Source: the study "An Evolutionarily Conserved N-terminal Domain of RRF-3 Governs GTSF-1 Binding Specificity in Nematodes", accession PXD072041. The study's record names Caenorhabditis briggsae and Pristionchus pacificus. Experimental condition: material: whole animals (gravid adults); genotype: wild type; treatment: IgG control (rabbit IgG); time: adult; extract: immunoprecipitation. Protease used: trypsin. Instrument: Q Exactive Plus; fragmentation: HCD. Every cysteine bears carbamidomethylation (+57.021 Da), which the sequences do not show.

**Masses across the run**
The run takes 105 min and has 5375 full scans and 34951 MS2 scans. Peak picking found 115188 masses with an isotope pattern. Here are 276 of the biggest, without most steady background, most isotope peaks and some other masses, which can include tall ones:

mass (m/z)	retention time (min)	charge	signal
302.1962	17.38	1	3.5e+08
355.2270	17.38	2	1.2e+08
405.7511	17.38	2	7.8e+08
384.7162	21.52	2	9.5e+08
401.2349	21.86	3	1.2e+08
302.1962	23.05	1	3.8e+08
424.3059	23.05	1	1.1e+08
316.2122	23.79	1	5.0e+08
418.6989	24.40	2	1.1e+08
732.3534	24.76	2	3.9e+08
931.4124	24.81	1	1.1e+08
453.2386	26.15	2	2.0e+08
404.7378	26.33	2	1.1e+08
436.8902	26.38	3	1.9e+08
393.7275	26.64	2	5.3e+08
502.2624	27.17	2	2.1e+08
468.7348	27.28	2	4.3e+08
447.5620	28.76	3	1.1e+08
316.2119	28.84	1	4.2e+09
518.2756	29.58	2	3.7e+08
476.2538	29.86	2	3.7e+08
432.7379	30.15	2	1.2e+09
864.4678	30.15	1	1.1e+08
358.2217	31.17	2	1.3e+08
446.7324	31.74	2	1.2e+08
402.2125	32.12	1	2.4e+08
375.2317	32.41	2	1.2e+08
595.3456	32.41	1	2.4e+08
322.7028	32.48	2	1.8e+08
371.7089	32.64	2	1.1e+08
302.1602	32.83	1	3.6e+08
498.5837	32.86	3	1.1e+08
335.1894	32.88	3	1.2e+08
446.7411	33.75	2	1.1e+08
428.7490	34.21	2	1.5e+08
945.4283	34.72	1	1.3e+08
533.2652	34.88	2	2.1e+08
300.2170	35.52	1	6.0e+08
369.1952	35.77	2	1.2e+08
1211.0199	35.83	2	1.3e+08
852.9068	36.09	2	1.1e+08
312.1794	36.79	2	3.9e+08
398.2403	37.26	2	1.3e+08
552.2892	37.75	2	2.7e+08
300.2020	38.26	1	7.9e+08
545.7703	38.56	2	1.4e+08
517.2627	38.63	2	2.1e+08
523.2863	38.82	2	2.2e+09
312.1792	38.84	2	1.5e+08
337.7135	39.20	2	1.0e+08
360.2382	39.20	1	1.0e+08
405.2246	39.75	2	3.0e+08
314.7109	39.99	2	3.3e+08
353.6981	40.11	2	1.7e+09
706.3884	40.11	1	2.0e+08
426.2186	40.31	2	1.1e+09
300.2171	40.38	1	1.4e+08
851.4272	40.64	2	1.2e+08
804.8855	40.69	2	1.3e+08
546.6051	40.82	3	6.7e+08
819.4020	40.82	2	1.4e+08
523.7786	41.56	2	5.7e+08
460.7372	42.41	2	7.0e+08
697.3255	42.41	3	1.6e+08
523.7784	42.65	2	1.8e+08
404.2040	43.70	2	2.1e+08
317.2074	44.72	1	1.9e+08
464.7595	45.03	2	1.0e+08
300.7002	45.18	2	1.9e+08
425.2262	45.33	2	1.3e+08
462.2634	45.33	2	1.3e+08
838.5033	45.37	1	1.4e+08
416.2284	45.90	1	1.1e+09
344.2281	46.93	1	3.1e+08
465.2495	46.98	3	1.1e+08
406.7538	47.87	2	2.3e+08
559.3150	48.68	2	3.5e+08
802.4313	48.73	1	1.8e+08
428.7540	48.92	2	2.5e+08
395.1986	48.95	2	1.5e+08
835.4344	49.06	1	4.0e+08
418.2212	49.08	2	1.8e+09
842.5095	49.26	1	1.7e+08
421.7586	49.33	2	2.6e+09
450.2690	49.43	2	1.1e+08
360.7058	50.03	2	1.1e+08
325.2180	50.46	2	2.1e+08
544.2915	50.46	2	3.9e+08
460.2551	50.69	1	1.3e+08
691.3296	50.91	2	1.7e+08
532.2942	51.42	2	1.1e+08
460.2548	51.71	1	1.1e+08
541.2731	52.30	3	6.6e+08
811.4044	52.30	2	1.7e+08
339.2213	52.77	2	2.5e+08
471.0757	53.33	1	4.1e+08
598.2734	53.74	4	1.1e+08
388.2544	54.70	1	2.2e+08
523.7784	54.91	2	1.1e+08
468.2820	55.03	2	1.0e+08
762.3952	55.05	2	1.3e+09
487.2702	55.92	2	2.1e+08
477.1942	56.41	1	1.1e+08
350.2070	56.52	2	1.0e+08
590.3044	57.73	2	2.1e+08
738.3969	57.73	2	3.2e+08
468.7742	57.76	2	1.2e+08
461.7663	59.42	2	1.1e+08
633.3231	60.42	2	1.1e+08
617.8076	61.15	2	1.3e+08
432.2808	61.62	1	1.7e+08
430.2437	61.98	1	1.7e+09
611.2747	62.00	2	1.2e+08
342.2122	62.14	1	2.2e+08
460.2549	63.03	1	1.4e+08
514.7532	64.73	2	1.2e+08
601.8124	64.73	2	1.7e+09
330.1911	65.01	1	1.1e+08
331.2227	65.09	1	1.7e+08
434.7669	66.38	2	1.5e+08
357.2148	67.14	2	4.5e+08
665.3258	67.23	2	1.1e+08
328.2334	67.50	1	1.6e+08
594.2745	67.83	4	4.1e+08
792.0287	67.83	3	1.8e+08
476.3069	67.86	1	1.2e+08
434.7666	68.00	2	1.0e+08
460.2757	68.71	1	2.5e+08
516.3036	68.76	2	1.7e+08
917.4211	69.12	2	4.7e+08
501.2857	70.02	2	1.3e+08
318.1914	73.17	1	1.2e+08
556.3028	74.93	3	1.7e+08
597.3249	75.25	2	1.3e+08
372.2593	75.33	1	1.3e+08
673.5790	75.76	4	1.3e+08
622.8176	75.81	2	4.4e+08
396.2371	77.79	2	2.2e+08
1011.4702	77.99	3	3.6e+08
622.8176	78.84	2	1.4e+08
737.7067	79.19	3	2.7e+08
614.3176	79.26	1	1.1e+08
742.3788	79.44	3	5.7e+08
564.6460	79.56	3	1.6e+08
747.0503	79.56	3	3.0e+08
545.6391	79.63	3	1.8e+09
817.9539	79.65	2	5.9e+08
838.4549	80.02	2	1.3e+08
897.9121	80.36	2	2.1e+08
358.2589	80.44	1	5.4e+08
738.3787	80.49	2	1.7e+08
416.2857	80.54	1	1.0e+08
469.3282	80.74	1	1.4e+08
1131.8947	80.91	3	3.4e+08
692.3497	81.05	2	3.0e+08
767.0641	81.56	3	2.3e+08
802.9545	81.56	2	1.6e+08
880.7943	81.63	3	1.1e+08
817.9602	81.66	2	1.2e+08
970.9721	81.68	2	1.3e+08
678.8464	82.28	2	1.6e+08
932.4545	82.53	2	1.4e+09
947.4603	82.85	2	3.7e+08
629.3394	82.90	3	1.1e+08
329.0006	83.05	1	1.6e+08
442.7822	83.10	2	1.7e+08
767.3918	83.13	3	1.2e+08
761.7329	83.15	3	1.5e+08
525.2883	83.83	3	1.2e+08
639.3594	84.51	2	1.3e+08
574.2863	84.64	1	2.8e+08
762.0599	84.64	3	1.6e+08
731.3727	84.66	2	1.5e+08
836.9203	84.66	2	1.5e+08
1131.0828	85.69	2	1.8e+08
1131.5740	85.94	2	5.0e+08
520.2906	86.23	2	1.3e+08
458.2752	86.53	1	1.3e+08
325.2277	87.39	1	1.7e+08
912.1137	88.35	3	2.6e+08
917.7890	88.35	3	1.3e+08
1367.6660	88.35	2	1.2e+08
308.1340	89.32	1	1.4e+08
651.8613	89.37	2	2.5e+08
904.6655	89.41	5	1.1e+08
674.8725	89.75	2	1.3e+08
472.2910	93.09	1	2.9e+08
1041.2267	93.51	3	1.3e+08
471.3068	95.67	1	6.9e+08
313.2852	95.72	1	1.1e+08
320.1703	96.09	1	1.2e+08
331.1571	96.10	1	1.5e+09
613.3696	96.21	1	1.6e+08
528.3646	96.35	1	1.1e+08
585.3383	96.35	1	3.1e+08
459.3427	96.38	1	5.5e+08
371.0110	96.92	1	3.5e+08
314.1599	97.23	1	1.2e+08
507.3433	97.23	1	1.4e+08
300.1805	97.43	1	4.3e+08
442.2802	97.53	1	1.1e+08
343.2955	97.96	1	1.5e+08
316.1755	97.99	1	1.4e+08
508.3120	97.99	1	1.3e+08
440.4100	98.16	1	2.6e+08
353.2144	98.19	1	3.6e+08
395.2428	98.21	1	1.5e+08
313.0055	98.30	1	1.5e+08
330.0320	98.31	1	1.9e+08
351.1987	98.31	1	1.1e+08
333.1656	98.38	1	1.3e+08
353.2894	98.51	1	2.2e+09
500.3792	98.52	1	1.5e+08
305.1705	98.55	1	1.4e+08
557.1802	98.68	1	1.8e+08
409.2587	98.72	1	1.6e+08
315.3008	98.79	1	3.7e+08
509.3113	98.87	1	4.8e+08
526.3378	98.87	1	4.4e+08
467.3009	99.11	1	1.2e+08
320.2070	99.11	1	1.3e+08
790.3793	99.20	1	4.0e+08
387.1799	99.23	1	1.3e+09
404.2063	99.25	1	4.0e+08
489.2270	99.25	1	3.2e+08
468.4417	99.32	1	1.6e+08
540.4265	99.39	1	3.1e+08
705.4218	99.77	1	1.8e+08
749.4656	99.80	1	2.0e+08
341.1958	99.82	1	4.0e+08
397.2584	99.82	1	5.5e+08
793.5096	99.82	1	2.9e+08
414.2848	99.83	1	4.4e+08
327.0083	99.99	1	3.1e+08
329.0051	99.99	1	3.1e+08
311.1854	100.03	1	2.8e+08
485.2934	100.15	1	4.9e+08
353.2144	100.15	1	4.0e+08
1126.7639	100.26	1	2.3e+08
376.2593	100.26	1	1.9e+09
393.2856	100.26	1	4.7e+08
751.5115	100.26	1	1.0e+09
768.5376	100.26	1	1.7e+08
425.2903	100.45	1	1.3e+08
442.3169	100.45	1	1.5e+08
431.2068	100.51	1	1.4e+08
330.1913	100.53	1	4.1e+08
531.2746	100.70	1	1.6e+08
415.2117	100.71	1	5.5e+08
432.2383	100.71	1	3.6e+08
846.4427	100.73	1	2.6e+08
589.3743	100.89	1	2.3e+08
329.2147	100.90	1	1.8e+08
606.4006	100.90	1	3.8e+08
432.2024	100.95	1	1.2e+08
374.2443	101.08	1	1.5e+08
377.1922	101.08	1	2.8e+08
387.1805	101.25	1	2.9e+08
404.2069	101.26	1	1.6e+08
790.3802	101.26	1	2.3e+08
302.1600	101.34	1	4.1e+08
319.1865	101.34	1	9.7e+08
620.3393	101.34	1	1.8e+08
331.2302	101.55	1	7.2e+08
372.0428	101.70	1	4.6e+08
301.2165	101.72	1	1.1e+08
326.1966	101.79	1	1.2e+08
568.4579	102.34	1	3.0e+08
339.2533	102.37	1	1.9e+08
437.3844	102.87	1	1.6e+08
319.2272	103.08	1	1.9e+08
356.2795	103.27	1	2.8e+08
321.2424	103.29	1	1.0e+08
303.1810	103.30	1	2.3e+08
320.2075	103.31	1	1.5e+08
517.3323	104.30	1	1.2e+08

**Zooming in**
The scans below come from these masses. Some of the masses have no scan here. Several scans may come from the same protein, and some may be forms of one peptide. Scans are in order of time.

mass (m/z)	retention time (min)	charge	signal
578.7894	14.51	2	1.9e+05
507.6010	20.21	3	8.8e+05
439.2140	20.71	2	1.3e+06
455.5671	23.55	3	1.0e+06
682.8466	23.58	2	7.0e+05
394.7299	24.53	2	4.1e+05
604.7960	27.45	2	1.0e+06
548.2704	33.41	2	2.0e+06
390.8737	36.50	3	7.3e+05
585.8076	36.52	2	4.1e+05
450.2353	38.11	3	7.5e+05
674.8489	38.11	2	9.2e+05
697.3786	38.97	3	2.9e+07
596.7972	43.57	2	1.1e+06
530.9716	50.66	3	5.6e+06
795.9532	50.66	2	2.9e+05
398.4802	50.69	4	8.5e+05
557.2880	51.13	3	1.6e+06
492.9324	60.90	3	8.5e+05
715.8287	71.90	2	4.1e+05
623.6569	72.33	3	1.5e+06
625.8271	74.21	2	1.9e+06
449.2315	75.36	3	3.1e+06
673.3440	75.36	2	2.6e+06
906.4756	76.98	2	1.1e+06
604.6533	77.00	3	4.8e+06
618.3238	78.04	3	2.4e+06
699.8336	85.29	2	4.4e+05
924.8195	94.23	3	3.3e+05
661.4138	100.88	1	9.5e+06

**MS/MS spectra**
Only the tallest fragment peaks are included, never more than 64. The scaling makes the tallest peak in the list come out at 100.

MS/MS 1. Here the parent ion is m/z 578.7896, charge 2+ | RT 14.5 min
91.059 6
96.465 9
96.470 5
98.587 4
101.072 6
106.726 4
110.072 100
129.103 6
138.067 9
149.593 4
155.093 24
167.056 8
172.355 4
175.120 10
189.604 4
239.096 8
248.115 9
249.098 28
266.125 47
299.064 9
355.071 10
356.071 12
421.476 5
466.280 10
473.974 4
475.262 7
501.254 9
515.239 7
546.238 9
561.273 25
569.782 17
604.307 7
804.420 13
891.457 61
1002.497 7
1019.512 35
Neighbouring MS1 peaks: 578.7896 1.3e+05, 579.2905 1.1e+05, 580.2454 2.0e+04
Labelled peaks: y1 (175.12) | y4 (475.26) | y5 (604.31) | y7 (804.42) | y8 (891.46) | y9 (1019.51) | b2 (266.13) | y9-NH3 (1002.50) | y9-H2O++ (501.25) | b2-H2O (248.12) | b2-NH3 (249.10) | p-H2O++ (569.78) | immonium Q (101.07) | immonium H (110.07)
Shortlist: {"HQSSIEQTAR": 0.99}
From: Receptor expression-enhancing protein (WBGene00098833, A0A2A6BQD6, Pristionchus pacificus)

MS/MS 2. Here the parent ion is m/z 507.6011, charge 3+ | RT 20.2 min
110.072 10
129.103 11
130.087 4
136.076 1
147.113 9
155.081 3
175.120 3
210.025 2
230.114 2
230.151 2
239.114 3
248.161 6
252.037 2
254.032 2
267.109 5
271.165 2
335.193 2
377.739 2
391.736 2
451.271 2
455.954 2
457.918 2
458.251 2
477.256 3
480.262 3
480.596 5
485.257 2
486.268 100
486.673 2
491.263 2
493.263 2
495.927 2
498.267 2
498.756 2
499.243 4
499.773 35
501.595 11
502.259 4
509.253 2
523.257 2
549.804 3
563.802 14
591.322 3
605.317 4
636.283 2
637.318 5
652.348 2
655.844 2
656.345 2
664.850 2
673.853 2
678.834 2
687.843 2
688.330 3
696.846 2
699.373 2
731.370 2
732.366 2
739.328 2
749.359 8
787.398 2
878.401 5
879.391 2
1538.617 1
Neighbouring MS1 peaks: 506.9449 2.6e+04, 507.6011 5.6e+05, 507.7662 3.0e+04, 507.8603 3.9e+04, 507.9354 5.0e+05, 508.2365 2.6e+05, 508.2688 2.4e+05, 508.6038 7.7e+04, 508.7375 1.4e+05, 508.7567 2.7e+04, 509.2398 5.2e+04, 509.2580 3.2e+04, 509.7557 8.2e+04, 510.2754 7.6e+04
Labelled peaks: y1 (147.11) | y2 (248.16) | y4 (523.26) | y6 (739.33) | b4++ (271.17) | b5++ (335.19) | b6++ (391.74) | b8++ (499.77) | b9++ (563.80) | b10++ (637.32) | b11++ (687.84) | y1-H2O (129.10) | y1-NH3 (130.09) | y2-H2O (230.15) | b5-NH3 (652.35) | b8-NH3++ (491.26) | b11-H2O++ (678.83) | p-CH4SO+++ (486.27) | p-H2O+++ (501.60)
Shortlist: {"RRVEQLTDQM[Oxidation]TK": 0.95}
From: Eukaryotic initiation factor 4A (WBGene00089797, A0A454XQC8, Pristionchus pacificus)

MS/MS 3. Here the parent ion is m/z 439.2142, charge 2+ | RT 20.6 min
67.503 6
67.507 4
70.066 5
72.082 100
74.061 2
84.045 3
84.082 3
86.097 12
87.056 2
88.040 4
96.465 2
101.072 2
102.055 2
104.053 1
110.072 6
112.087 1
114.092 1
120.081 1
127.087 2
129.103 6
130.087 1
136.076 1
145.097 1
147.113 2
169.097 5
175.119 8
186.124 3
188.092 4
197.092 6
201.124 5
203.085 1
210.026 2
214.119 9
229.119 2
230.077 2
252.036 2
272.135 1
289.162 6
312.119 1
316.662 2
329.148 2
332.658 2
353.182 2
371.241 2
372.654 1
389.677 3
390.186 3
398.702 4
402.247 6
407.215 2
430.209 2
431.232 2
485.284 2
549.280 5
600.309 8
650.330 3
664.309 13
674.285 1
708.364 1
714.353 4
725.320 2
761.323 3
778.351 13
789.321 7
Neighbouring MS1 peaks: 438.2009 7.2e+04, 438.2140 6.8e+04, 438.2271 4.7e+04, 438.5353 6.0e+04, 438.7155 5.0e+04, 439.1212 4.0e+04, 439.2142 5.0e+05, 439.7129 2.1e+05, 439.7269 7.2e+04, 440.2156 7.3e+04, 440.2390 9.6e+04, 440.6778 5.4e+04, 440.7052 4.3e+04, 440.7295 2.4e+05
Labelled peaks: y1 (175.12) | y2 (289.16) | y3 (402.25) | y4 (549.28) | y5 (664.31) | y5++ (332.66) | y6 (778.35) | y6++ (389.68) | b2 (214.12) | b3 (329.15) | y2-NH3 (272.14) | y4-CH4SO (485.28) | y5-CH4SO (600.31) | y6-CH4SO (714.35) | y6-NH3 (761.32) | b2-NH3 (197.09) | b3-NH3 (312.12) | a2 (186.12) | p-CH4SO++ (407.22) | p-H2O++ (430.21) | int. ND (230.08) | immonium V (72.08) | immonium L/I (86.10) | immonium N (87.06) | immonium D (88.04) | immonium M (104.05) | immonium R-NH3 (112.09)
Shortlist: {"VNDM[Oxidation]INR": 0.99}
From: Eukaryotic initiation factor 4A (WBGene00089797, A0A454XQC8, Pristionchus pacificus)

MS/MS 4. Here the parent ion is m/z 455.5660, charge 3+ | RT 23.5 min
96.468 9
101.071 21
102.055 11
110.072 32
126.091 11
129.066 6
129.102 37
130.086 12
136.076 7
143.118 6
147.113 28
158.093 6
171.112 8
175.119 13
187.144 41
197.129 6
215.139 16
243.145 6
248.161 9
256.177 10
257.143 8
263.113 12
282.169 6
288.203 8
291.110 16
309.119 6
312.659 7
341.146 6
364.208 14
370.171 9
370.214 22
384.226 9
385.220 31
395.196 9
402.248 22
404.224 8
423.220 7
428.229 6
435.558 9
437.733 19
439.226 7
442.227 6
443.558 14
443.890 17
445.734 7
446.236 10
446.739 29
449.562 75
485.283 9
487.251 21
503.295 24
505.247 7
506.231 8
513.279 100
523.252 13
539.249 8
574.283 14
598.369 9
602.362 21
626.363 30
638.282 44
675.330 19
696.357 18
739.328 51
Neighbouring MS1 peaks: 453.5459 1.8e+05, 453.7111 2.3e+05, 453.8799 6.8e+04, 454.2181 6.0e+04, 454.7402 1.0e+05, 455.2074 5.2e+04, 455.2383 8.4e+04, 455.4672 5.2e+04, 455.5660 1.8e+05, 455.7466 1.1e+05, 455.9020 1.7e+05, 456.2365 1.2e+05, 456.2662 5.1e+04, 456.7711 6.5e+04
Relative to scan 2, this peptide measures about 156.11 Da lighter. Shared peaks include scan 2's y1, y2, y4 and y6. Shifted by that mass, divided by the ion's charge: that scan's b5++ to 257.14 (b4++ here).
Labelled peaks: y1 (147.11) | y2 (248.16) | y3 (395.20) | y4 (523.25) | y5 (638.28) | y6 (739.33) | y6++ (370.17) | b2 (256.18) | b3 (385.22) | b4 (513.28) | b4++ (257.14) | b5 (626.36) | b6++ (364.21) | y1-H2O (129.10) | y1-NH3 (130.09) | y4-H2O (505.25) | y4-NH3 (506.23) | y5-CH4SO (574.28) | y6-CH4SO (675.33) | a4 (485.28) | a5 (598.37) | p-H2O+++ (449.56) | int. LT-CO (187.14) | int. LT-H2O (197.13) | int. LT (215.14) | immonium Q (101.07) | immonium E (102.06)
Shortlist: {"RVEQLTDQM[Oxidation]TK": 0.99}
From: Eukaryotic initiation factor 4A (WBGene00089797, A0A454XQC8, Pristionchus pacificus)

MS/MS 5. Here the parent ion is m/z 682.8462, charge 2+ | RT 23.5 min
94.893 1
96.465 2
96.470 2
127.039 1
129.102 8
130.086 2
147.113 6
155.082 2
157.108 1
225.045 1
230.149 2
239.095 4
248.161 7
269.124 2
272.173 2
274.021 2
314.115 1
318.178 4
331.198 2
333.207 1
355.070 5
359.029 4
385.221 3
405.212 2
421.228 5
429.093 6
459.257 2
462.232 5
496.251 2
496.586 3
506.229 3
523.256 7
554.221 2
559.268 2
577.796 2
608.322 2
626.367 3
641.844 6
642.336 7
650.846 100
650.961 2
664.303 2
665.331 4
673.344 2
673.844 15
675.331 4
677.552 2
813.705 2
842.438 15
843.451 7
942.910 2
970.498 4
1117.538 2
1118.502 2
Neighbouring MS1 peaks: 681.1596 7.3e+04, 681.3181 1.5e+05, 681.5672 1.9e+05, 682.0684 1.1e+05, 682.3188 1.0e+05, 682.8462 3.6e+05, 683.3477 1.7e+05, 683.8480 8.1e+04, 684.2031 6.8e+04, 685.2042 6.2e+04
The same neutral mass as scan 4, in a different charge state and at about the same time. The peaks in common include that scan's b3, b5, y1, y2 and y4.
Labelled peaks: y1 (147.11) | y2 (248.16) | y4 (523.26) | b3 (385.22) | b5 (626.37) | b7 (842.44) | b8 (970.50) | b9 (1117.54) | b9++ (559.27) | y1-H2O (129.10) | y1-NH3 (130.09) | y2-H2O (230.15) | y3-CH4SO (331.20) | y4-CH4SO (459.26) | y4-NH3 (506.23) | y6-CH4SO (675.33) | b4-NH3 (496.25) | p-CH4SO++ (650.85) | p-H2O++ (673.84)
Shortlist: {"RVEQLTDQM[Oxidation]TK": 0.99}
From: Eukaryotic initiation factor 4A (WBGene00089797, A0A454XQC8, Pristionchus pacificus)

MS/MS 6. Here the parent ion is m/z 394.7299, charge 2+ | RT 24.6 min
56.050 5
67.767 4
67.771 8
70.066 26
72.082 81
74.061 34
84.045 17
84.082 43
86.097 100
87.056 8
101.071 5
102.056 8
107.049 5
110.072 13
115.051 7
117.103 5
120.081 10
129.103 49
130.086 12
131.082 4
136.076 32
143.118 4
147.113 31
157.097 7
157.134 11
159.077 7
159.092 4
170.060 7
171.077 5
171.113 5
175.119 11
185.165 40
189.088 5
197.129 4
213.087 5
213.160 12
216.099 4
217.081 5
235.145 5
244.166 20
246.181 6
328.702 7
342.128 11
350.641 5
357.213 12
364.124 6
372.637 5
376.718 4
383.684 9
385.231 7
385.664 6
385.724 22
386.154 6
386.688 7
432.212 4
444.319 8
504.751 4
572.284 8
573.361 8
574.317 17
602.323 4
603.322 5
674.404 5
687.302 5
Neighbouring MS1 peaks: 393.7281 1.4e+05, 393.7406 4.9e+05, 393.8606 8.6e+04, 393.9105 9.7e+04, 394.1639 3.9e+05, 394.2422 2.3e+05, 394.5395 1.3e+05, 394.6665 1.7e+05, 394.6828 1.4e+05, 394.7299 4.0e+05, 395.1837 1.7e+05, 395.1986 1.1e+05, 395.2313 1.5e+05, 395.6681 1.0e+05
Labelled peaks: y1 (147.11) | y2 (246.18) | y4 (444.32) | y5 (573.36) | y6 (674.40) | b2 (115.05) | b3 (216.10) | y1-H2O (129.10) | y1-NH3 (130.09) | y6-H2O++ (328.70) | y7-H2O++ (357.21) | a2 (87.06) | p-H2O++ (385.72) | immonium V (72.08) | immonium T (74.06) | immonium E-H2O (84.05) | immonium K-NH3 (84.08) | immonium E (102.06)
Shortlist: {"GGTEVVVK": 0.60}

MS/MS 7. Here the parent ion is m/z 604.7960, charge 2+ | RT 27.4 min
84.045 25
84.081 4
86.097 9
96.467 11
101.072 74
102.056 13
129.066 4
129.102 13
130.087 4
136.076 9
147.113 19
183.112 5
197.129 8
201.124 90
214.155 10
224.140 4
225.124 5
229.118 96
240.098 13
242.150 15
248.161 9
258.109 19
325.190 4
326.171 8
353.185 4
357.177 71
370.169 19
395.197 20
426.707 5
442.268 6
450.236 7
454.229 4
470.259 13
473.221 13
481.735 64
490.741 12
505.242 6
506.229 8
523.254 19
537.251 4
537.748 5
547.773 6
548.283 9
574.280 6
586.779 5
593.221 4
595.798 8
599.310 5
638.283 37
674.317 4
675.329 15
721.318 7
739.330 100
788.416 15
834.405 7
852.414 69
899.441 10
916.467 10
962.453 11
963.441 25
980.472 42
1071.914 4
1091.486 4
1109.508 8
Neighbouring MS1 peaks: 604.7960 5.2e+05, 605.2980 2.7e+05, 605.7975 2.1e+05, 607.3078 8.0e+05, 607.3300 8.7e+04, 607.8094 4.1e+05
Relative to scan 4, this peptide measures about 156.10 Da lighter. Shared peaks include scan 4's y1, y2, y3, y4, y5, y6 and y6++. Moved by the same mass: that scan's b3 to 229.12 (b2 here), b4 to 357.18 (b3 here), b5 to 470.26 (b4 here).
Labelled peaks: y1 (147.11) | y2 (248.16) | y3 (395.20) | y4 (523.25) | y5 (638.28) | y6 (739.33) | y6++ (370.17) | y7 (852.41) | y7++ (426.71) | y8 (980.47) | y8++ (490.74) | y9 (1109.51) | b2 (229.12) | b3 (357.18) | b4 (470.26) | y1-H2O (129.10) | y1-NH3 (130.09) | y4-H2O (505.24) | y4-NH3 (506.23) | y5-CH4SO (574.28) | y6-CH4SO (675.33) | y6-H2O (721.32) | y7-CH4SO (788.42) | y7-H2O (834.41) | y8-H2O (962.45) | y8-NH3 (963.44) | y8-H2O++ (481.74) | a2 (201.12) | a4 (442.27) | int. QL-CO (214.16) | int. EQ-H2O (240.10) | int. QL (242.15) | int. EQ (258.11) | immonium E-H2O (84.05) | immonium K-NH3 (84.08) | immonium L/I (86.10) | immonium Q (101.07) | immonium E (102.06)
Shortlist: {"VEQLTDQM[Oxidation]TK": 0.99}
From: Eukaryotic initiation factor 4A (WBGene00089797, A0A454XQC8, Pristionchus pacificus)

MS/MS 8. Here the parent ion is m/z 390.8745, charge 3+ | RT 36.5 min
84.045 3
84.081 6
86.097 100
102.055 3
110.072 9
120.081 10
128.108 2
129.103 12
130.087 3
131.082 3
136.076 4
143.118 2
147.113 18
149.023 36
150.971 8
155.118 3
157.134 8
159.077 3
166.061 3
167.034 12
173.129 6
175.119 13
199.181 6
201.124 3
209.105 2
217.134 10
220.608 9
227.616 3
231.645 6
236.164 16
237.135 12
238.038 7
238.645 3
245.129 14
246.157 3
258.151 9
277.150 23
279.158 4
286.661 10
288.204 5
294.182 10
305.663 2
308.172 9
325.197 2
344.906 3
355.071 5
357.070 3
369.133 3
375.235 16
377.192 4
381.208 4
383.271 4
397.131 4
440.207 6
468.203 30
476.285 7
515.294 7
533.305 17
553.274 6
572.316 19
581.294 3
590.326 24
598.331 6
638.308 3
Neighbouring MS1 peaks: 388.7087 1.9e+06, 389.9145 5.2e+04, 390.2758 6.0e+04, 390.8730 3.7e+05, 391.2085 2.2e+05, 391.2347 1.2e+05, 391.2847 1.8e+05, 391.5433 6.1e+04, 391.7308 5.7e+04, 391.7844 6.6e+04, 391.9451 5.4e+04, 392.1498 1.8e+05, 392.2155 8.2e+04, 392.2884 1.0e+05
Labelled peaks: y1 (175.12) | y2 (288.20) | y3 (375.24) | y4 (476.29) | y4++ (238.65) | y5 (533.31) | y6 (590.33) | b2 (237.14) | b3 (308.17) | b4 (468.20) | b6 (638.31) | y5-H2O (515.29) | y5-H2O++ (258.15) | y6-H2O (572.32) | y6-H2O++ (286.66) | a4 (440.21) | int. GT-CO (131.08) | int. GT (159.08) | int. SI-CO (173.13) | int. SI (201.12) | int. HA (209.11) | int. HAC (369.13) | immonium L/I (86.10) | immonium H (110.07)
Shortlist: {"VHACIGGTSIR": 0.99}
From: Eukaryotic initiation factor 4A (WBGene00089797, A0A454XQC8, Pristionchus pacificus)

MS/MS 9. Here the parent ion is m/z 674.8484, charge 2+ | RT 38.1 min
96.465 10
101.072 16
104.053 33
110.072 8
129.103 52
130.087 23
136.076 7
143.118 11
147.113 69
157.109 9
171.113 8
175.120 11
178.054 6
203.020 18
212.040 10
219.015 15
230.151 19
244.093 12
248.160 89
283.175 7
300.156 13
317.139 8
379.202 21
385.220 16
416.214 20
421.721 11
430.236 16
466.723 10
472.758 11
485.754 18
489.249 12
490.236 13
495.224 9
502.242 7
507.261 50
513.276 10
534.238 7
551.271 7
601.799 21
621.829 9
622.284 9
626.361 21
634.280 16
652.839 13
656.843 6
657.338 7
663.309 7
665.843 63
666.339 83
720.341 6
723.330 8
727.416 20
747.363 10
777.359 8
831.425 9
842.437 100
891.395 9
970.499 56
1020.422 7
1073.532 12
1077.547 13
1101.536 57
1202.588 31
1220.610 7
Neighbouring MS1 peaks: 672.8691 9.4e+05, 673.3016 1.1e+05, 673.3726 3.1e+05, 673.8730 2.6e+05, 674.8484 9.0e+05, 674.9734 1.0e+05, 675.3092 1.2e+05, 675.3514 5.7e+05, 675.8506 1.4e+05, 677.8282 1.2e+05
Against scan 4, this peptide measures about 15.99 Da lighter. Shared peaks include scan 4's b3, b4, b5, y1 and y2. Moved by the same mass: scan 4's y3 to 379.20, y4 to 507.26, y5 to 622.28, y6 to 723.33.
Labelled peaks: y1 (147.11) | y2 (248.16) | y3 (379.20) | y4 (507.26) | y5 (622.28) | y6 (723.33) | b3 (385.22) | b4 (513.28) | b5 (626.36) | b6 (727.42) | b7 (842.44) | b7++ (421.72) | b8 (970.50) | b8++ (485.75) | b9 (1101.54) | b9++ (551.27) | b10 (1202.59) | b10++ (601.80) | y1-H2O (129.10) | y1-NH3 (130.09) | y2-H2O (230.15) | y4-H2O (489.25) | y4-NH3 (490.24) | p-H2O++ (665.84) | p-NH3++ (666.34) | int. DQ (244.09) | immonium Q (101.07) | immonium M (104.05)
Shortlist: {"RVEQLTDQMTK": 0.99}
From: Eukaryotic initiation factor 4A (WBGene00089797, A0A454XQC8, Pristionchus pacificus)

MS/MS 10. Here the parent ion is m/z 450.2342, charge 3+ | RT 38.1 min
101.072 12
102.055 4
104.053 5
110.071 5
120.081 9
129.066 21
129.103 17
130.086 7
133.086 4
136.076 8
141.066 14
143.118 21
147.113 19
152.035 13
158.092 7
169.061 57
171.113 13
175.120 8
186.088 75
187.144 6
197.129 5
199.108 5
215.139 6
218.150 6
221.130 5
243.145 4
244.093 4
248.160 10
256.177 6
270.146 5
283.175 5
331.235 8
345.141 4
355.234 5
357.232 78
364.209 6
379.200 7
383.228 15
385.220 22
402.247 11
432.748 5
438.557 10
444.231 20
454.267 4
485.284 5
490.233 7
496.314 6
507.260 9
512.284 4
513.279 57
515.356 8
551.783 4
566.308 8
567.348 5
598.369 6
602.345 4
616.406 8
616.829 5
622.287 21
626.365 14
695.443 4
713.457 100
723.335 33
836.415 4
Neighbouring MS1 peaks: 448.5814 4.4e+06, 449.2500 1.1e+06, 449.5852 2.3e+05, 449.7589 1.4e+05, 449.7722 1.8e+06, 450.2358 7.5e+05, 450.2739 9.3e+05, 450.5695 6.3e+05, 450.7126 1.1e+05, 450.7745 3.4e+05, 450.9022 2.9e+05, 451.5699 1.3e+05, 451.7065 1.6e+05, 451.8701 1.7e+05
The same neutral mass as scan 9, at another charge and at about the same time. Shared peaks include scan 9's b4, b5, y1, y2, y3, y4, y5 and y6.
Labelled peaks: y1 (147.11) | y2 (248.16) | y3 (379.20) | y4 (507.26) | y5 (622.29) | y6 (723.34) | y7 (836.42) | b2 (256.18) | b3 (385.22) | b4 (513.28) | b5 (626.37) | b6++ (364.21) | y1-H2O (129.10) | y1-NH3 (130.09) | y4-NH3 (490.23) | a4 (485.28) | a5 (598.37) | p-H2O+++ (444.23) | int. TDQ (345.14) | immonium Q (101.07) | immonium E (102.06) | immonium M (104.05)
Shortlist: {"RVEQLTDQMTK": 0.99}
From: Eukaryotic initiation factor 4A (WBGene00089797, A0A454XQC8, Pristionchus pacificus)

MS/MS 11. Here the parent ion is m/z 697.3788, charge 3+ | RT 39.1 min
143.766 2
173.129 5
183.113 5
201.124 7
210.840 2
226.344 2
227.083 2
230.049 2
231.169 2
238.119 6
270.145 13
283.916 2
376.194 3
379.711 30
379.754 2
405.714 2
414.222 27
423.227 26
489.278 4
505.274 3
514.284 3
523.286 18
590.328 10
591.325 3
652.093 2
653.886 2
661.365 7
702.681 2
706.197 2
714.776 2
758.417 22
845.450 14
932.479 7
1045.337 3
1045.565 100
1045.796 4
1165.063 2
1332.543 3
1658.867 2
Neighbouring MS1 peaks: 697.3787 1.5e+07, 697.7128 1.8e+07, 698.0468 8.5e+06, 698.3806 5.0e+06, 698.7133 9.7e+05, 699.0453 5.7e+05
Labelled peaks: no ion series assigned
Shortlist: no reliable match

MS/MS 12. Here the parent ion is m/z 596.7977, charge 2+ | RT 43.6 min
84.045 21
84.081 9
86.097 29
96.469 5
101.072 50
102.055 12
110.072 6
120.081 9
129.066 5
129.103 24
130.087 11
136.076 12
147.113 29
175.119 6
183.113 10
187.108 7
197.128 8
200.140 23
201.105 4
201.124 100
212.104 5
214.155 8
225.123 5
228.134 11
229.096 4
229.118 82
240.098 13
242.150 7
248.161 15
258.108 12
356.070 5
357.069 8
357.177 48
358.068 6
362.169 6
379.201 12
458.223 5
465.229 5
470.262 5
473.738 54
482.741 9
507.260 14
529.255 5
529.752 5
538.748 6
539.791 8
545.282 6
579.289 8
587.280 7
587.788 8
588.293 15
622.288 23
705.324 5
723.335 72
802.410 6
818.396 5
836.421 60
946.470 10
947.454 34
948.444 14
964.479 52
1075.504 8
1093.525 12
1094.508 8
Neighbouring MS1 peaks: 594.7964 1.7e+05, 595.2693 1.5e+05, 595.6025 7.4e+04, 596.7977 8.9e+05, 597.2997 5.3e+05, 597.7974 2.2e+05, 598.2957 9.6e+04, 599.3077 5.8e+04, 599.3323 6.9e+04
Relative to scan 7, the neutral mass is about 16.00 Da lighter. The peaks in common include scan 7's b2, b3, b4, y1 and y2. Shifted by that mass, divided by the ion's charge: scan 7's y3 to 379.20, y4 to 507.26, y5 to 622.29, y6 to 723.34, y6++ to 362.17.
Labelled peaks: y1 (147.11) | y2 (248.16) | y3 (379.20) | y4 (507.26) | y5 (622.29) | y6 (723.34) | y6++ (362.17) | y7 (836.42) | y8 (964.48) | y8++ (482.74) | y9 (1093.53) | b2 (229.12) | b3 (357.18) | b4 (470.26) | y1-H2O (129.10) | y1-NH3 (130.09) | y6-H2O (705.32) | y8-H2O (946.47) | y8-NH3 (947.45) | y8-H2O++ (473.74) | y9-H2O (1075.50) | y9-NH3++ (538.75) | a2 (201.12) | p-H2O++ (587.79) | int. QL-CO (214.16) | int. EQ-H2O (240.10) | int. QL (242.15) | int. EQ (258.11) | int. QLTD (458.22) | immonium E-H2O (84.05) | immonium K-NH3 (84.08) | immonium L/I (86.10) | immonium Q (101.07) | immonium E (102.06)
Shortlist: {"VEQLTDQMTK": 0.99}
From: Eukaryotic initiation factor 4A (WBGene00089797, A0A454XQC8, Pristionchus pacificus)

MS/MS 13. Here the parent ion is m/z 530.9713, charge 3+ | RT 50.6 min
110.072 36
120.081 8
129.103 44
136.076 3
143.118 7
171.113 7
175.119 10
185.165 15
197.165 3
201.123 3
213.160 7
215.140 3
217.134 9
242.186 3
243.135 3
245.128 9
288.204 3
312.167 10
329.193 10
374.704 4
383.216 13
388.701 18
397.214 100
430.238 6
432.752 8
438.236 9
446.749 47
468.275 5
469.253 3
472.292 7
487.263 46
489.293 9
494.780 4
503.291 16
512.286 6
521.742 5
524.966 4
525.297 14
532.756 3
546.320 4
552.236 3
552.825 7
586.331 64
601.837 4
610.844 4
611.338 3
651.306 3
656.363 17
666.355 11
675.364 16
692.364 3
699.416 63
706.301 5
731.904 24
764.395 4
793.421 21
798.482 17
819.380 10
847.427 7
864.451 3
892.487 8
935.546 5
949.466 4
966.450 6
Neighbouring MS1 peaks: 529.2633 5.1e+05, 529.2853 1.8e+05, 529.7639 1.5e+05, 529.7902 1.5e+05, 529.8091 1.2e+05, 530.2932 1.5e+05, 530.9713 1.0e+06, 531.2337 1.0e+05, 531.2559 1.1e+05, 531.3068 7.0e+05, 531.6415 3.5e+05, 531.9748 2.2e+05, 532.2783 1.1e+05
Labelled peaks: y1 (175.12) | y3 (329.19) | y4 (430.24) | y5 (487.26) | y6 (586.33) | y7 (699.42) | y8 (798.48) | y9 (935.55) | y9++ (468.28) | y11++ (546.32) | y12++ (610.84) | y13++ (675.36) | y14++ (731.90) | b2 (242.19) | b6 (656.36) | b7 (793.42) | b7++ (397.21) | b8 (892.49) | b8++ (446.75) | b9++ (503.29) | b10++ (552.83) | y3-NH3 (312.17) | y5-H2O (469.25) | y12-H2O++ (601.84) | y13-H2O++ (666.36) | b7-NH3++ (388.70) | b8-NH3++ (438.24) | b9-NH3++ (494.78) | p-H2O+++ (524.97) | p-NH3+++ (525.30) | int. VI-CO (185.17) | int. VI (213.16) | int. LE-CO (215.14) | int. LE (243.14) | immonium H (110.07)
Shortlist: {"KLEEGVHVIVGTPGR": 0.99}
From: Eukaryotic initiation factor 4A (WBGene00089797, A0A454XQC8, Pristionchus pacificus)

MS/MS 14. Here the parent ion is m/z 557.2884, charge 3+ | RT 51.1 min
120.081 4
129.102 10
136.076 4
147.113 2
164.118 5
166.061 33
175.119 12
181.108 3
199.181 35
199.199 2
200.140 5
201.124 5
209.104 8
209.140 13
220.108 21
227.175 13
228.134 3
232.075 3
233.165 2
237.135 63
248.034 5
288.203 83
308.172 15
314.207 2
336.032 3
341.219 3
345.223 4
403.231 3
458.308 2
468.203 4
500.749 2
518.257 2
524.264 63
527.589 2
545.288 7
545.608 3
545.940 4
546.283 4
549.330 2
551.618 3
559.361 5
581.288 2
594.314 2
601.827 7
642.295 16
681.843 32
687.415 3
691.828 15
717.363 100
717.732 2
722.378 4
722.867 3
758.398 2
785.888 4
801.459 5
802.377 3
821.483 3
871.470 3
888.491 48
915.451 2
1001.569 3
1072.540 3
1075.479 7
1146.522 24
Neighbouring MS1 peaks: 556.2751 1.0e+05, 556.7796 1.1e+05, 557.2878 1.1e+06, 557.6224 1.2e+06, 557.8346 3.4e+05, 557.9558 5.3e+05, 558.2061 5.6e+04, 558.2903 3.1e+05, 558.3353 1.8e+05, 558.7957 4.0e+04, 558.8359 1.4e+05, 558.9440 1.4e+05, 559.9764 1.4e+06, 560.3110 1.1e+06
Compared with scan 8, this peptide measures about 499.24 Da heavier. Recurring here: that scan's b2, b3, b4, y1 and y2.
Labelled peaks: y1 (175.12) | y2 (288.20) | y3 (403.23) | y4 (518.26) | y10++ (545.29) | y11++ (601.83) | y12++ (681.84) | y13++ (717.36) | y14++ (785.89) | y14+++ (524.26) | b2 (237.14) | b3 (308.17) | b4 (468.20) | b5 (581.29) | b13++ (691.83) | y10-NH3 (1072.54) | a2 (209.14) | int. HA-CO (181.11) | int. SI (201.12) | int. HA (209.10) | int. IGG (228.13) | int. AC (232.08)
Shortlist: {"VHACIGGTSIRDDLR": 0.99}
From: Eukaryotic initiation factor 4A (WBGene00089797, A0A454XQC8, Pristionchus pacificus)
Likely interfering peptide: IISNQTLAVR, 2+, precursor 557.83. Ions: b2 (227.18) | b3 (314.21) | y3 (345.22) | y4 (458.31) | y6 (687.42) | y7 (801.46) | y8 (888.49) | y9 (1001.57)

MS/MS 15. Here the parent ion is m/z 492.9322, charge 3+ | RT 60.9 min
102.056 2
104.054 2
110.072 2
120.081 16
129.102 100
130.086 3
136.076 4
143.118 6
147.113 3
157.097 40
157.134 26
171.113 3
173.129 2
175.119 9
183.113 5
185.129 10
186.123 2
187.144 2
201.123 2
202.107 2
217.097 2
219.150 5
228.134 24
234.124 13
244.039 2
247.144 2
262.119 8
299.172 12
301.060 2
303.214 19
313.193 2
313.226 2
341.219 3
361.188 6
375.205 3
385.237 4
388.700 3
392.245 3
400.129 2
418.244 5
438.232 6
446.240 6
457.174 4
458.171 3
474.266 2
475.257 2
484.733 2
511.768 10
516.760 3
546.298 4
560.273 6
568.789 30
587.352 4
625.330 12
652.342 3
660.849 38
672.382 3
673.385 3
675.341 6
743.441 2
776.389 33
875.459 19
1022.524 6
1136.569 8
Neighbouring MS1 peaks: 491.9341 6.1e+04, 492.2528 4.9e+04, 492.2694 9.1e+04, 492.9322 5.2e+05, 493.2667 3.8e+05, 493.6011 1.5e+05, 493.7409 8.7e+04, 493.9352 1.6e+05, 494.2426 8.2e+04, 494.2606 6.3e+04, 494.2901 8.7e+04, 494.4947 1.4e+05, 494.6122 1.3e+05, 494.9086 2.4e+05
Labelled peaks: y1 (175.12) | y2 (303.21) | y3 (418.24) | y4 (546.30) | y5 (675.34) | y6 (776.39) | y6++ (388.70) | y7 (875.46) | y7++ (438.23) | y8 (1022.52) | y8++ (511.77) | y9 (1136.57) | y9++ (568.79) | y10++ (625.33) | y11++ (660.85) | b2 (157.10) | b3 (228.13) | b4 (341.22) | y9-NH3++ (560.27) | y11-NH3++ (652.34) | a2 (129.10) | a4 (313.23) | int. VA-CO (143.12) | int. AI-CO (157.13) | int. VA (171.11) | int. VT-CO (173.13) | int. VT-H2O (183.11) | int. AI (185.13) | int. VT (201.12) | int. FV-CO (219.15) | int. NF-CO (234.12) | int. FV (247.14) | int. NF (262.12) | int. AIN (299.17) | int. NFV (361.19) | int. INF (375.21) | int. AINF (446.24) | immonium E (102.06) | immonium F (120.08)
Shortlist: {"GVAINFVTEQDKR": 0.99}
From: Eukaryotic initiation factor 4A (WBGene00089797, A0A454XQC8, Pristionchus pacificus)

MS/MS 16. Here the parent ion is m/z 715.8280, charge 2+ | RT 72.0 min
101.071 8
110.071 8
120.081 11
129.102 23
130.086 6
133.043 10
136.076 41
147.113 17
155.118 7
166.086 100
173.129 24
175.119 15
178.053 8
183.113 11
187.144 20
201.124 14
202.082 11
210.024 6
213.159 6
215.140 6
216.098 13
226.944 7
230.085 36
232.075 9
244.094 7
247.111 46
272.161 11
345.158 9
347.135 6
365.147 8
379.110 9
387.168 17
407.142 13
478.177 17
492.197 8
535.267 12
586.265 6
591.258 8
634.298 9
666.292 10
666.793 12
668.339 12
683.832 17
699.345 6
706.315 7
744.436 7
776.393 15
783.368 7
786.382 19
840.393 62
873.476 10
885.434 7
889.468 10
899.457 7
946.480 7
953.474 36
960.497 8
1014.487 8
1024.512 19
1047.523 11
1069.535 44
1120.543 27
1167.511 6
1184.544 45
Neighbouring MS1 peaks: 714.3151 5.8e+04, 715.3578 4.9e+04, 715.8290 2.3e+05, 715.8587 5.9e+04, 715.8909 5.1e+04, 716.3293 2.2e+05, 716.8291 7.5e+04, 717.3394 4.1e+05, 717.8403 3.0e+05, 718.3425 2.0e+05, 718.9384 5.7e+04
Labelled peaks: y1 (147.11) | y5 (668.34) | y6 (783.37) | y7 (840.39) | y8 (953.47) | y9 (1024.51) | y10 (1184.54) | y11++ (666.29) | b2 (247.11) | b3 (407.14) | b4 (478.18) | b5 (591.26) | y1-H2O (129.10) | y1-NH3 (130.09) | y7-CH4SO (776.39) | y10-CH4SO (1120.54) | y10-NH3 (1167.51) | y11-CH4SO++ (634.30) | b2-CH4SO (183.11) | p-CH4SO++ (683.83) | int. CAL (345.16) | int. M[Oxidation]CA (379.11) | int. M[Oxidation]CAL (492.20) | immonium F (120.08) | immonium C(cam) (133.04) | y11++ iso1 (666.79)
Shortlist: {"VM[Oxidation]CALGDFM[Oxidation]NIK": 0.99}
From: Eukaryotic initiation factor 4A (WBGene00089797, A0A454XQC8, Pristionchus pacificus)

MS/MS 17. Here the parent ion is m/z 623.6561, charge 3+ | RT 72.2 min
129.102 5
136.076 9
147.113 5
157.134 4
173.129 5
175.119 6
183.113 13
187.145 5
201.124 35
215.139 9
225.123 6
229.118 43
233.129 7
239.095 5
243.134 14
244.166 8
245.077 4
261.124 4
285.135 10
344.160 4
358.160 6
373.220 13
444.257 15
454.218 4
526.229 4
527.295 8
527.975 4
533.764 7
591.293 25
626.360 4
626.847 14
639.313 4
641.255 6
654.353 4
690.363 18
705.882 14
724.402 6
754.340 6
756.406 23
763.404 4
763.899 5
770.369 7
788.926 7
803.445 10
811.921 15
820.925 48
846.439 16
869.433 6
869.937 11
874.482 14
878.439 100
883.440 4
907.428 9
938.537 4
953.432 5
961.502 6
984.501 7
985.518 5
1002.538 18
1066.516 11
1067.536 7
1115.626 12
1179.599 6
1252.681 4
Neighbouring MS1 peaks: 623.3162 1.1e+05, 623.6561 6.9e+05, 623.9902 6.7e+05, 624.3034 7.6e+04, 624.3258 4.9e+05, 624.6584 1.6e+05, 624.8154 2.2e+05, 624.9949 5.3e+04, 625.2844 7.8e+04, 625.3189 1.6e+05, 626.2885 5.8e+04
Labelled peaks: y1 (175.12) | y3 (373.22) | y4 (444.26) | y5 (591.29) | y6 (690.36) | y7 (803.45) | y8 (874.48) | y9 (1002.54) | y10 (1115.63) | y11 (1252.68) | y11++ (626.85) | y13++ (705.88) | y14++ (756.41) | y15++ (820.93) | y16++ (878.44) | b2 (229.12) | b3 (358.16) | b7 (754.34) | b10 (1066.52) | b10++ (533.76) | b11 (1179.60) | y5-CH4SO (527.30) | y6-CH4SO (626.36) | y9-CH4SO (938.54) | y9-NH3 (985.52) | y14-CH4SO++ (724.40) | y15-CH4SO++ (788.93) | y15-H2O++ (811.92) | y16-CH4SO++ (846.44) | y16-H2O++ (869.43) | a2 (201.12) | int. DE (245.08) | y16-H2O++ iso1 (869.94)
Shortlist: {"IDETSAHLQALVM[Oxidation]APTR": 0.99}
From: Eukaryotic initiation factor 4A (WBGene00089797, A0A454XQC8, Pristionchus pacificus)

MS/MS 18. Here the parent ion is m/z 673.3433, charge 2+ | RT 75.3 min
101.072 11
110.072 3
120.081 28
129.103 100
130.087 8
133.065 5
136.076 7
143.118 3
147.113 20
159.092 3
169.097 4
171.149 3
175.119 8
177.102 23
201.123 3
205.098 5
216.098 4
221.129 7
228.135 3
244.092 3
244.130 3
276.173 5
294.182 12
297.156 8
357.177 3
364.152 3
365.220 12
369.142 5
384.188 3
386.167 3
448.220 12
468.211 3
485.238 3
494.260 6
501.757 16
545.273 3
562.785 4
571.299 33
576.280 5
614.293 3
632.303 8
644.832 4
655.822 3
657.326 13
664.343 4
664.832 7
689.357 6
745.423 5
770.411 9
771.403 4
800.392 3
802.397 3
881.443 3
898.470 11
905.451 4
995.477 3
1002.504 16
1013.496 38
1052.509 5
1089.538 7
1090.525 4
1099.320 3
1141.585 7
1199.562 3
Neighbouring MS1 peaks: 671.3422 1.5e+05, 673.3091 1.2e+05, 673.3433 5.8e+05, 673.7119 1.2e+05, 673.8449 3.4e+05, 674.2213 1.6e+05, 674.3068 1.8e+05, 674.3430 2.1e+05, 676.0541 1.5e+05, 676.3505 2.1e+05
Labelled peaks: y1 (147.11) | y2 (294.18) | y3 (365.22) | y4 (494.26) | y5 (657.33) | y6 (770.41) | y7 (898.47) | y8 (1013.50) | y9 (1141.59) | y9++ (571.30) | y10++ (644.83) | b2 (205.10) | b4 (448.22) | b5 (576.28) | b6 (689.36) | b9 (1052.51) | b10 (1199.56) | y1-H2O (129.10) | y1-NH3 (130.09) | y2-H2O (276.17) | y7-NH3 (881.44) | y8-H2O (995.48) | y9-NH3++ (562.79) | a2 (177.10) | p-H2O++ (664.34) | p-NH3++ (664.83) | int. DQ-CO (216.10) | int. DQ (244.09) | int. KD (244.13) | int. DQI (357.18) | int. YEA (364.15) | immonium Q (101.07) | immonium F (120.08) | immonium Y (136.08)
Shortlist: {"GFKDQIYEAFK": 0.99}
From: Eukaryotic initiation factor 4A (WBGene00089797, A0A454XQC8, Pristionchus pacificus)

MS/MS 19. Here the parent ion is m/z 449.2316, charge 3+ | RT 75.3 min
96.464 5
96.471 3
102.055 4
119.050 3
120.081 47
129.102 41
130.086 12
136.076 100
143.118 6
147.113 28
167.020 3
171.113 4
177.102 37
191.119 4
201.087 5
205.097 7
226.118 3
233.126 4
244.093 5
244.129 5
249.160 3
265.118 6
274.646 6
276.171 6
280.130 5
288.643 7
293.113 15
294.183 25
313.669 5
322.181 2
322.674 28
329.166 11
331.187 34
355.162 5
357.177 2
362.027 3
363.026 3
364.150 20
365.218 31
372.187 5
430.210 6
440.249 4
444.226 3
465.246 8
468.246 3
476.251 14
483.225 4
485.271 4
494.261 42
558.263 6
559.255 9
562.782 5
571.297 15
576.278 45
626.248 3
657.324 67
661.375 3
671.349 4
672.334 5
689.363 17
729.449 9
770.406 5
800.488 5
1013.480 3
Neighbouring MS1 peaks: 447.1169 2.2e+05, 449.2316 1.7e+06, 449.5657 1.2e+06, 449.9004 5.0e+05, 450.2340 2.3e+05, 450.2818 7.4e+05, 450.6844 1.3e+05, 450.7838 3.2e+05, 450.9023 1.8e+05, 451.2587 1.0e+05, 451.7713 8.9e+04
Same neutral mass as scan 18, at another charge and at about the same time. The peaks in common include scan 18's b6, y1, y2, y3, y4, y5, y6 and y9++.
Labelled peaks: y1 (147.11) | y2 (294.18) | y3 (365.22) | y4 (494.26) | y5 (657.32) | y5++ (329.17) | y6 (770.41) | y9++ (571.30) | b2 (205.10) | b5 (576.28) | b5++ (288.64) | b6 (689.36) | y1-H2O (129.10) | y1-NH3 (130.09) | y2-H2O (276.17) | y4-H2O (476.25) | y9-NH3++ (562.78) | b4-H2O (430.21) | b5-H2O (558.26) | b5-NH3 (559.26) | b5-NH3++ (280.13) | b6-H2O (671.35) | b6-NH3 (672.33) | a2 (177.10) | int. EA (201.09) | int. DQ (244.09) | int. KD (244.13) | int. YE-CO (265.12) | int. YE (293.11) | int. DQI (357.18) | int. YEA (364.15) | int. KDQ (372.19) | int. KDQI (485.27) | immonium E (102.06) | immonium F (120.08) | immonium Y (136.08)
Shortlist: {"GFKDQIYEAFK": 0.99}
From: Eukaryotic initiation factor 4A (WBGene00089797, A0A454XQC8, Pristionchus pacificus)

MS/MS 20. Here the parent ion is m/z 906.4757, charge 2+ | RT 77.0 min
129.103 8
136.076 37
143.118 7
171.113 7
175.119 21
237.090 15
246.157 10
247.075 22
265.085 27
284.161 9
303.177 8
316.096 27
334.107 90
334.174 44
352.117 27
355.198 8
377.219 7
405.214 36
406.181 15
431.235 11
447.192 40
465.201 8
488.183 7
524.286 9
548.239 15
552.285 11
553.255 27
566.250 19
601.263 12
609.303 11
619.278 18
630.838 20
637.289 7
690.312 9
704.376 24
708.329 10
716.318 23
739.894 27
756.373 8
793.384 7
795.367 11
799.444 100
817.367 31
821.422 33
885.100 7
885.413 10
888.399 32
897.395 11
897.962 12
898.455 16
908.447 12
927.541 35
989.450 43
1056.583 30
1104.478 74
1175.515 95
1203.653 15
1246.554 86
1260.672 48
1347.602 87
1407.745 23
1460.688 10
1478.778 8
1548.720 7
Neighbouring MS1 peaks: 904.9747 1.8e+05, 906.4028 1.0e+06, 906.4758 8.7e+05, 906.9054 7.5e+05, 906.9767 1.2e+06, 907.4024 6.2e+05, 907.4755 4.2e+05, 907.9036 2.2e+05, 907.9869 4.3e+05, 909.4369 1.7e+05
Labelled peaks: y1 (175.12) | y2 (303.18) | y3 (431.24) | y7 (799.44) | y8 (927.54) | y9 (1056.58) | y10 (1203.65) | y11 (1260.67) | y11++ (630.84) | y12 (1407.75) | y12++ (704.38) | y13 (1478.78) | y13++ (739.89) | y14++ (821.42) | b2 (171.11) | b3 (334.17) | b4 (405.21) | b5 (552.29) | b6 (609.30) | b7 (756.37) | b8 (885.41) | a2 (143.12) | a4 (377.22) | a5 (524.29) | p-NH3++ (897.96) | int. EKP (355.20) | immonium Y (136.08)
Shortlist: {"GIYAFGFEKPSAIQQR": 0.99}
From: Eukaryotic initiation factor 4A (WBGene00089797, A0A454XQC8, Pristionchus pacificus)

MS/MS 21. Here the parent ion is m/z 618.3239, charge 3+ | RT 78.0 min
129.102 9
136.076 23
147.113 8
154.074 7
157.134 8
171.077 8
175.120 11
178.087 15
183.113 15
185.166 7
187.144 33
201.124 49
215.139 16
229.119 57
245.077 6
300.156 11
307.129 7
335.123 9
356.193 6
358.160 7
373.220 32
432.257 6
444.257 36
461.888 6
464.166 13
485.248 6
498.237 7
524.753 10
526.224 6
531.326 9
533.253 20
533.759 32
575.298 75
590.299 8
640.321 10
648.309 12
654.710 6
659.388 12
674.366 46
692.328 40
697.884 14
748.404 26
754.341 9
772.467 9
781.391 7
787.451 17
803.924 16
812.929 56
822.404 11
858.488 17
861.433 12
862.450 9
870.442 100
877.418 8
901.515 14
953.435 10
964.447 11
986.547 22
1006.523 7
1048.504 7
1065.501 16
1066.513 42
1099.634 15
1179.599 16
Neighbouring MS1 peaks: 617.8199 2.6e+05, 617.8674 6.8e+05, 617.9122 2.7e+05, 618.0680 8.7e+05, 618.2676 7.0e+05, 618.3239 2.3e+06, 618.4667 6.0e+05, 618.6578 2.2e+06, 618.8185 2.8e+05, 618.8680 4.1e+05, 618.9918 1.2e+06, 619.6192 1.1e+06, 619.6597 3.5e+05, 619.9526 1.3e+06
Against scan 17, the neutral mass is about 16.00 Da lighter. The peaks in common include scan 17's b3, b7, b10, b10++, b11, y1, y3 and y4. Moved by the same mass: that scan's y5 to 575.30, y6 to 674.37, y7 to 787.45, y8 to 858.49, y9 to 986.55.
Labelled peaks: y1 (175.12) | y3 (373.22) | y4 (444.26) | y5 (575.30) | y6 (674.37) | y7 (787.45) | y8 (858.49) | y9 (986.55) | y10 (1099.63) | y13++ (697.88) | y14++ (748.40) | y15++ (812.93) | y16++ (870.44) | b2 (229.12) | b3 (358.16) | b7 (754.34) | b10 (1066.51) | b10++ (533.76) | b11 (1179.60) | b11++ (590.30) | y3-NH3 (356.19) | y15-H2O++ (803.92) | y16-H2O++ (861.43) | b10-H2O (1048.50) | b10-H2O++ (524.75) | a2 (201.12) | int. DE (245.08)
Shortlist: {"IDETSAHLQALVMAPTR": 0.99}
From: Eukaryotic initiation factor 4A (WBGene00089797, A0A454XQC8, Pristionchus pacificus)

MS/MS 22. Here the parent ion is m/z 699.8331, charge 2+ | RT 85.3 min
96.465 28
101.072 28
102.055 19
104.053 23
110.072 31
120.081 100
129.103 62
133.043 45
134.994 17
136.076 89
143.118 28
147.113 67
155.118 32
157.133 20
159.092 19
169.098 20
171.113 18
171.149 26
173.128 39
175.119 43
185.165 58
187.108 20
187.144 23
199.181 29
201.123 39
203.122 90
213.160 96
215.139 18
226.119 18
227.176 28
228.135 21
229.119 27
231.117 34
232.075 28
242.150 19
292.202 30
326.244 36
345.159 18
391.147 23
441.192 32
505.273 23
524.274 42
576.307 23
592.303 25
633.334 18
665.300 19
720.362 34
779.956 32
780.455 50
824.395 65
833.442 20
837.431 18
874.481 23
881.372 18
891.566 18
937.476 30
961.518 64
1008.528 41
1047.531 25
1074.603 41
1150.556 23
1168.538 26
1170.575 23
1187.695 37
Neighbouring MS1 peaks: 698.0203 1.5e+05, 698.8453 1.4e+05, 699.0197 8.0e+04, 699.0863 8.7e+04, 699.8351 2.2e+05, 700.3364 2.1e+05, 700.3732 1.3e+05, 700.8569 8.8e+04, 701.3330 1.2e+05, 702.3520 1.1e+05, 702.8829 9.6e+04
Labelled peaks: y1 (147.11) | y4 (505.27) | y7 (824.40) | y8 (937.48) | y9 (1008.53) | y10 (1168.54) | b2 (231.12) | b3 (391.15) | y1-H2O (129.10) | y10-H2O (1150.56) | a2 (203.12) | int. ALG (242.15) | int. CAL (345.16) | immonium M (104.05) | immonium F (120.08) | immonium C(cam) (133.04)
Shortlist: {"VMCALGDFMNIK": 0.99}
From: Eukaryotic initiation factor 4A (WBGene00089797, A0A454XQC8, Pristionchus pacificus)

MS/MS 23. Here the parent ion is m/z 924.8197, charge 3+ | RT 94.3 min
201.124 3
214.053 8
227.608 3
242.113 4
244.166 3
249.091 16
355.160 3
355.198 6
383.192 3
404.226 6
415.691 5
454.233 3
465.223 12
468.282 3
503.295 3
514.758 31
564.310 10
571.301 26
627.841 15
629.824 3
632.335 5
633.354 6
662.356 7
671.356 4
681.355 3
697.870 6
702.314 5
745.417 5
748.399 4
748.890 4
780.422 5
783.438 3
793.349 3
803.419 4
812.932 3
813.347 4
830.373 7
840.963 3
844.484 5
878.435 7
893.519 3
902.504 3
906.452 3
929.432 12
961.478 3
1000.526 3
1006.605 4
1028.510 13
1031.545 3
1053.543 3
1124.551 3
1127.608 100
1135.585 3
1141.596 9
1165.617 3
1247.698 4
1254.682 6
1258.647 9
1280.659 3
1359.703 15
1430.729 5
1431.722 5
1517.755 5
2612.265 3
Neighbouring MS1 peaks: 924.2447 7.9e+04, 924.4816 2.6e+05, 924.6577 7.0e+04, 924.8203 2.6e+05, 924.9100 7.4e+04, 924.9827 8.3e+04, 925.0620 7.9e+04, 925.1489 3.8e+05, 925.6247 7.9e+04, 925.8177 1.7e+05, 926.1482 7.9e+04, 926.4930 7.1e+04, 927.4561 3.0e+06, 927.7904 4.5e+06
Labelled peaks: y3 (404.23) | y4 (503.30) | y5 (632.34) | y6 (745.42) | y7 (844.48) | y10 (1127.61) | y10++ (564.31) | y11 (1258.65) | y11++ (629.82) | y12 (1359.70) | y13 (1430.73) | y14 (1517.76) | b2 (249.09) | b6 (702.31) | b7 (830.37) | b8 (929.43) | b9 (1028.51) | b10 (1141.60) | b11 (1254.68) | y12-H2O++ (671.36) | b7-NH3 (813.35) | b10-NH3 (1124.55) | int. LS (201.12) | int. PQE (355.16) | int. PADV (383.19) | int. PQEV (454.23) | int. PQEVQV (681.36) | y13 iso1 (1431.72)
Shortlist: {"TM[Oxidation]PQEVQVVLLSATMPADVLEVTQR with an M+1 precursor": 0.98}
From: Eukaryotic initiation factor 4A (WBGene00089797, A0A454XQC8, Pristionchus pacificus)

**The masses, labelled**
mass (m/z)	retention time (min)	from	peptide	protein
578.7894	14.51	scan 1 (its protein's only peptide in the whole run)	HQSSIEQTAR	Receptor expression-enhancing protein (A0A2A6BQD6) (rests on one peptide)
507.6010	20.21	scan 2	RRVEQLTDQM[Oxidation]TK	Eukaryotic initiation factor 4A (A0A454XQC8)
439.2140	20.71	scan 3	VNDM[Oxidation]INR	Eukaryotic initiation factor 4A (A0A454XQC8)
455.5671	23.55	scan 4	RVEQLTDQM[Oxidation]TK	Eukaryotic initiation factor 4A (A0A454XQC8)
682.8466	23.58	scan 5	RVEQLTDQM[Oxidation]TK	Eukaryotic initiation factor 4A (A0A454XQC8)
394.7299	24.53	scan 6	GGTEVVVK (uncertain)	-
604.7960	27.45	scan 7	VEQLTDQM[Oxidation]TK	Eukaryotic initiation factor 4A (A0A454XQC8)
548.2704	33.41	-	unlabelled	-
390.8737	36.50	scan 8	VHACIGGTSIR	Eukaryotic initiation factor 4A (A0A454XQC8)
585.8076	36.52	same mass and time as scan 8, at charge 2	VHACIGGTSIR	Eukaryotic initiation factor 4A (A0A454XQC8)
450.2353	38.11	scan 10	RVEQLTDQMTK	Eukaryotic initiation factor 4A (A0A454XQC8)
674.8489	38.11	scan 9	RVEQLTDQMTK	Eukaryotic initiation factor 4A (A0A454XQC8)
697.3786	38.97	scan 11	unlabelled	-
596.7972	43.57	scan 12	VEQLTDQMTK	Eukaryotic initiation factor 4A (A0A454XQC8)
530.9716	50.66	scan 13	KLEEGVHVIVGTPGR	Eukaryotic initiation factor 4A (A0A454XQC8)
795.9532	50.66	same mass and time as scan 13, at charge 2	KLEEGVHVIVGTPGR	Eukaryotic initiation factor 4A (A0A454XQC8)
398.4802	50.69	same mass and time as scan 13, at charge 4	KLEEGVHVIVGTPGR	Eukaryotic initiation factor 4A (A0A454XQC8)
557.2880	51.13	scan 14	VHACIGGTSIRDDLR	Eukaryotic initiation factor 4A (A0A454XQC8)
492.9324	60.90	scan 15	GVAINFVTEQDKR	Eukaryotic initiation factor 4A (A0A454XQC8)
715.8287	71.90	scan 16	VM[Oxidation]CALGDFM[Oxidation]NIK	Eukaryotic initiation factor 4A (A0A454XQC8)
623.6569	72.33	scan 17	IDETSAHLQALVM[Oxidation]APTR	Eukaryotic initiation factor 4A (A0A454XQC8)
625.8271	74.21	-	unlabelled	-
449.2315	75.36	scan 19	GFKDQIYEAFK	Eukaryotic initiation factor 4A (A0A454XQC8)
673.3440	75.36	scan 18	GFKDQIYEAFK	Eukaryotic initiation factor 4A (A0A454XQC8)
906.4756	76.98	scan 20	GIYAFGFEKPSAIQQR	Eukaryotic initiation factor 4A (A0A454XQC8)
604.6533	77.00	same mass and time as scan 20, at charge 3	GIYAFGFEKPSAIQQR	Eukaryotic initiation factor 4A (A0A454XQC8)
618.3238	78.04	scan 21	IDETSAHLQALVMAPTR	Eukaryotic initiation factor 4A (A0A454XQC8)
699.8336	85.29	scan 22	VMCALGDFMNIK	Eukaryotic initiation factor 4A (A0A454XQC8)
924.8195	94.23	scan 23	TM[Oxidation]PQEVQVVLLSATMPADVLEVTQR with an M+1 precursor	Eukaryotic initiation factor 4A (A0A454XQC8)
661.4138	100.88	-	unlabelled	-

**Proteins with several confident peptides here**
- Scans 2, 3, 4, 5, 7, 8, 9, 10, 12, 13, 14, 15, 16, 17, 18, 19, 20, 21, 22 and 23: 13 peptides of Eukaryotic initiation factor 4A (WBGene00089797, A0A454XQC8, Pristionchus pacificus). These scans cover residues 52-67, 100-116, 125-173, 196-231, 288-299 and 375-387 of its 411 residues.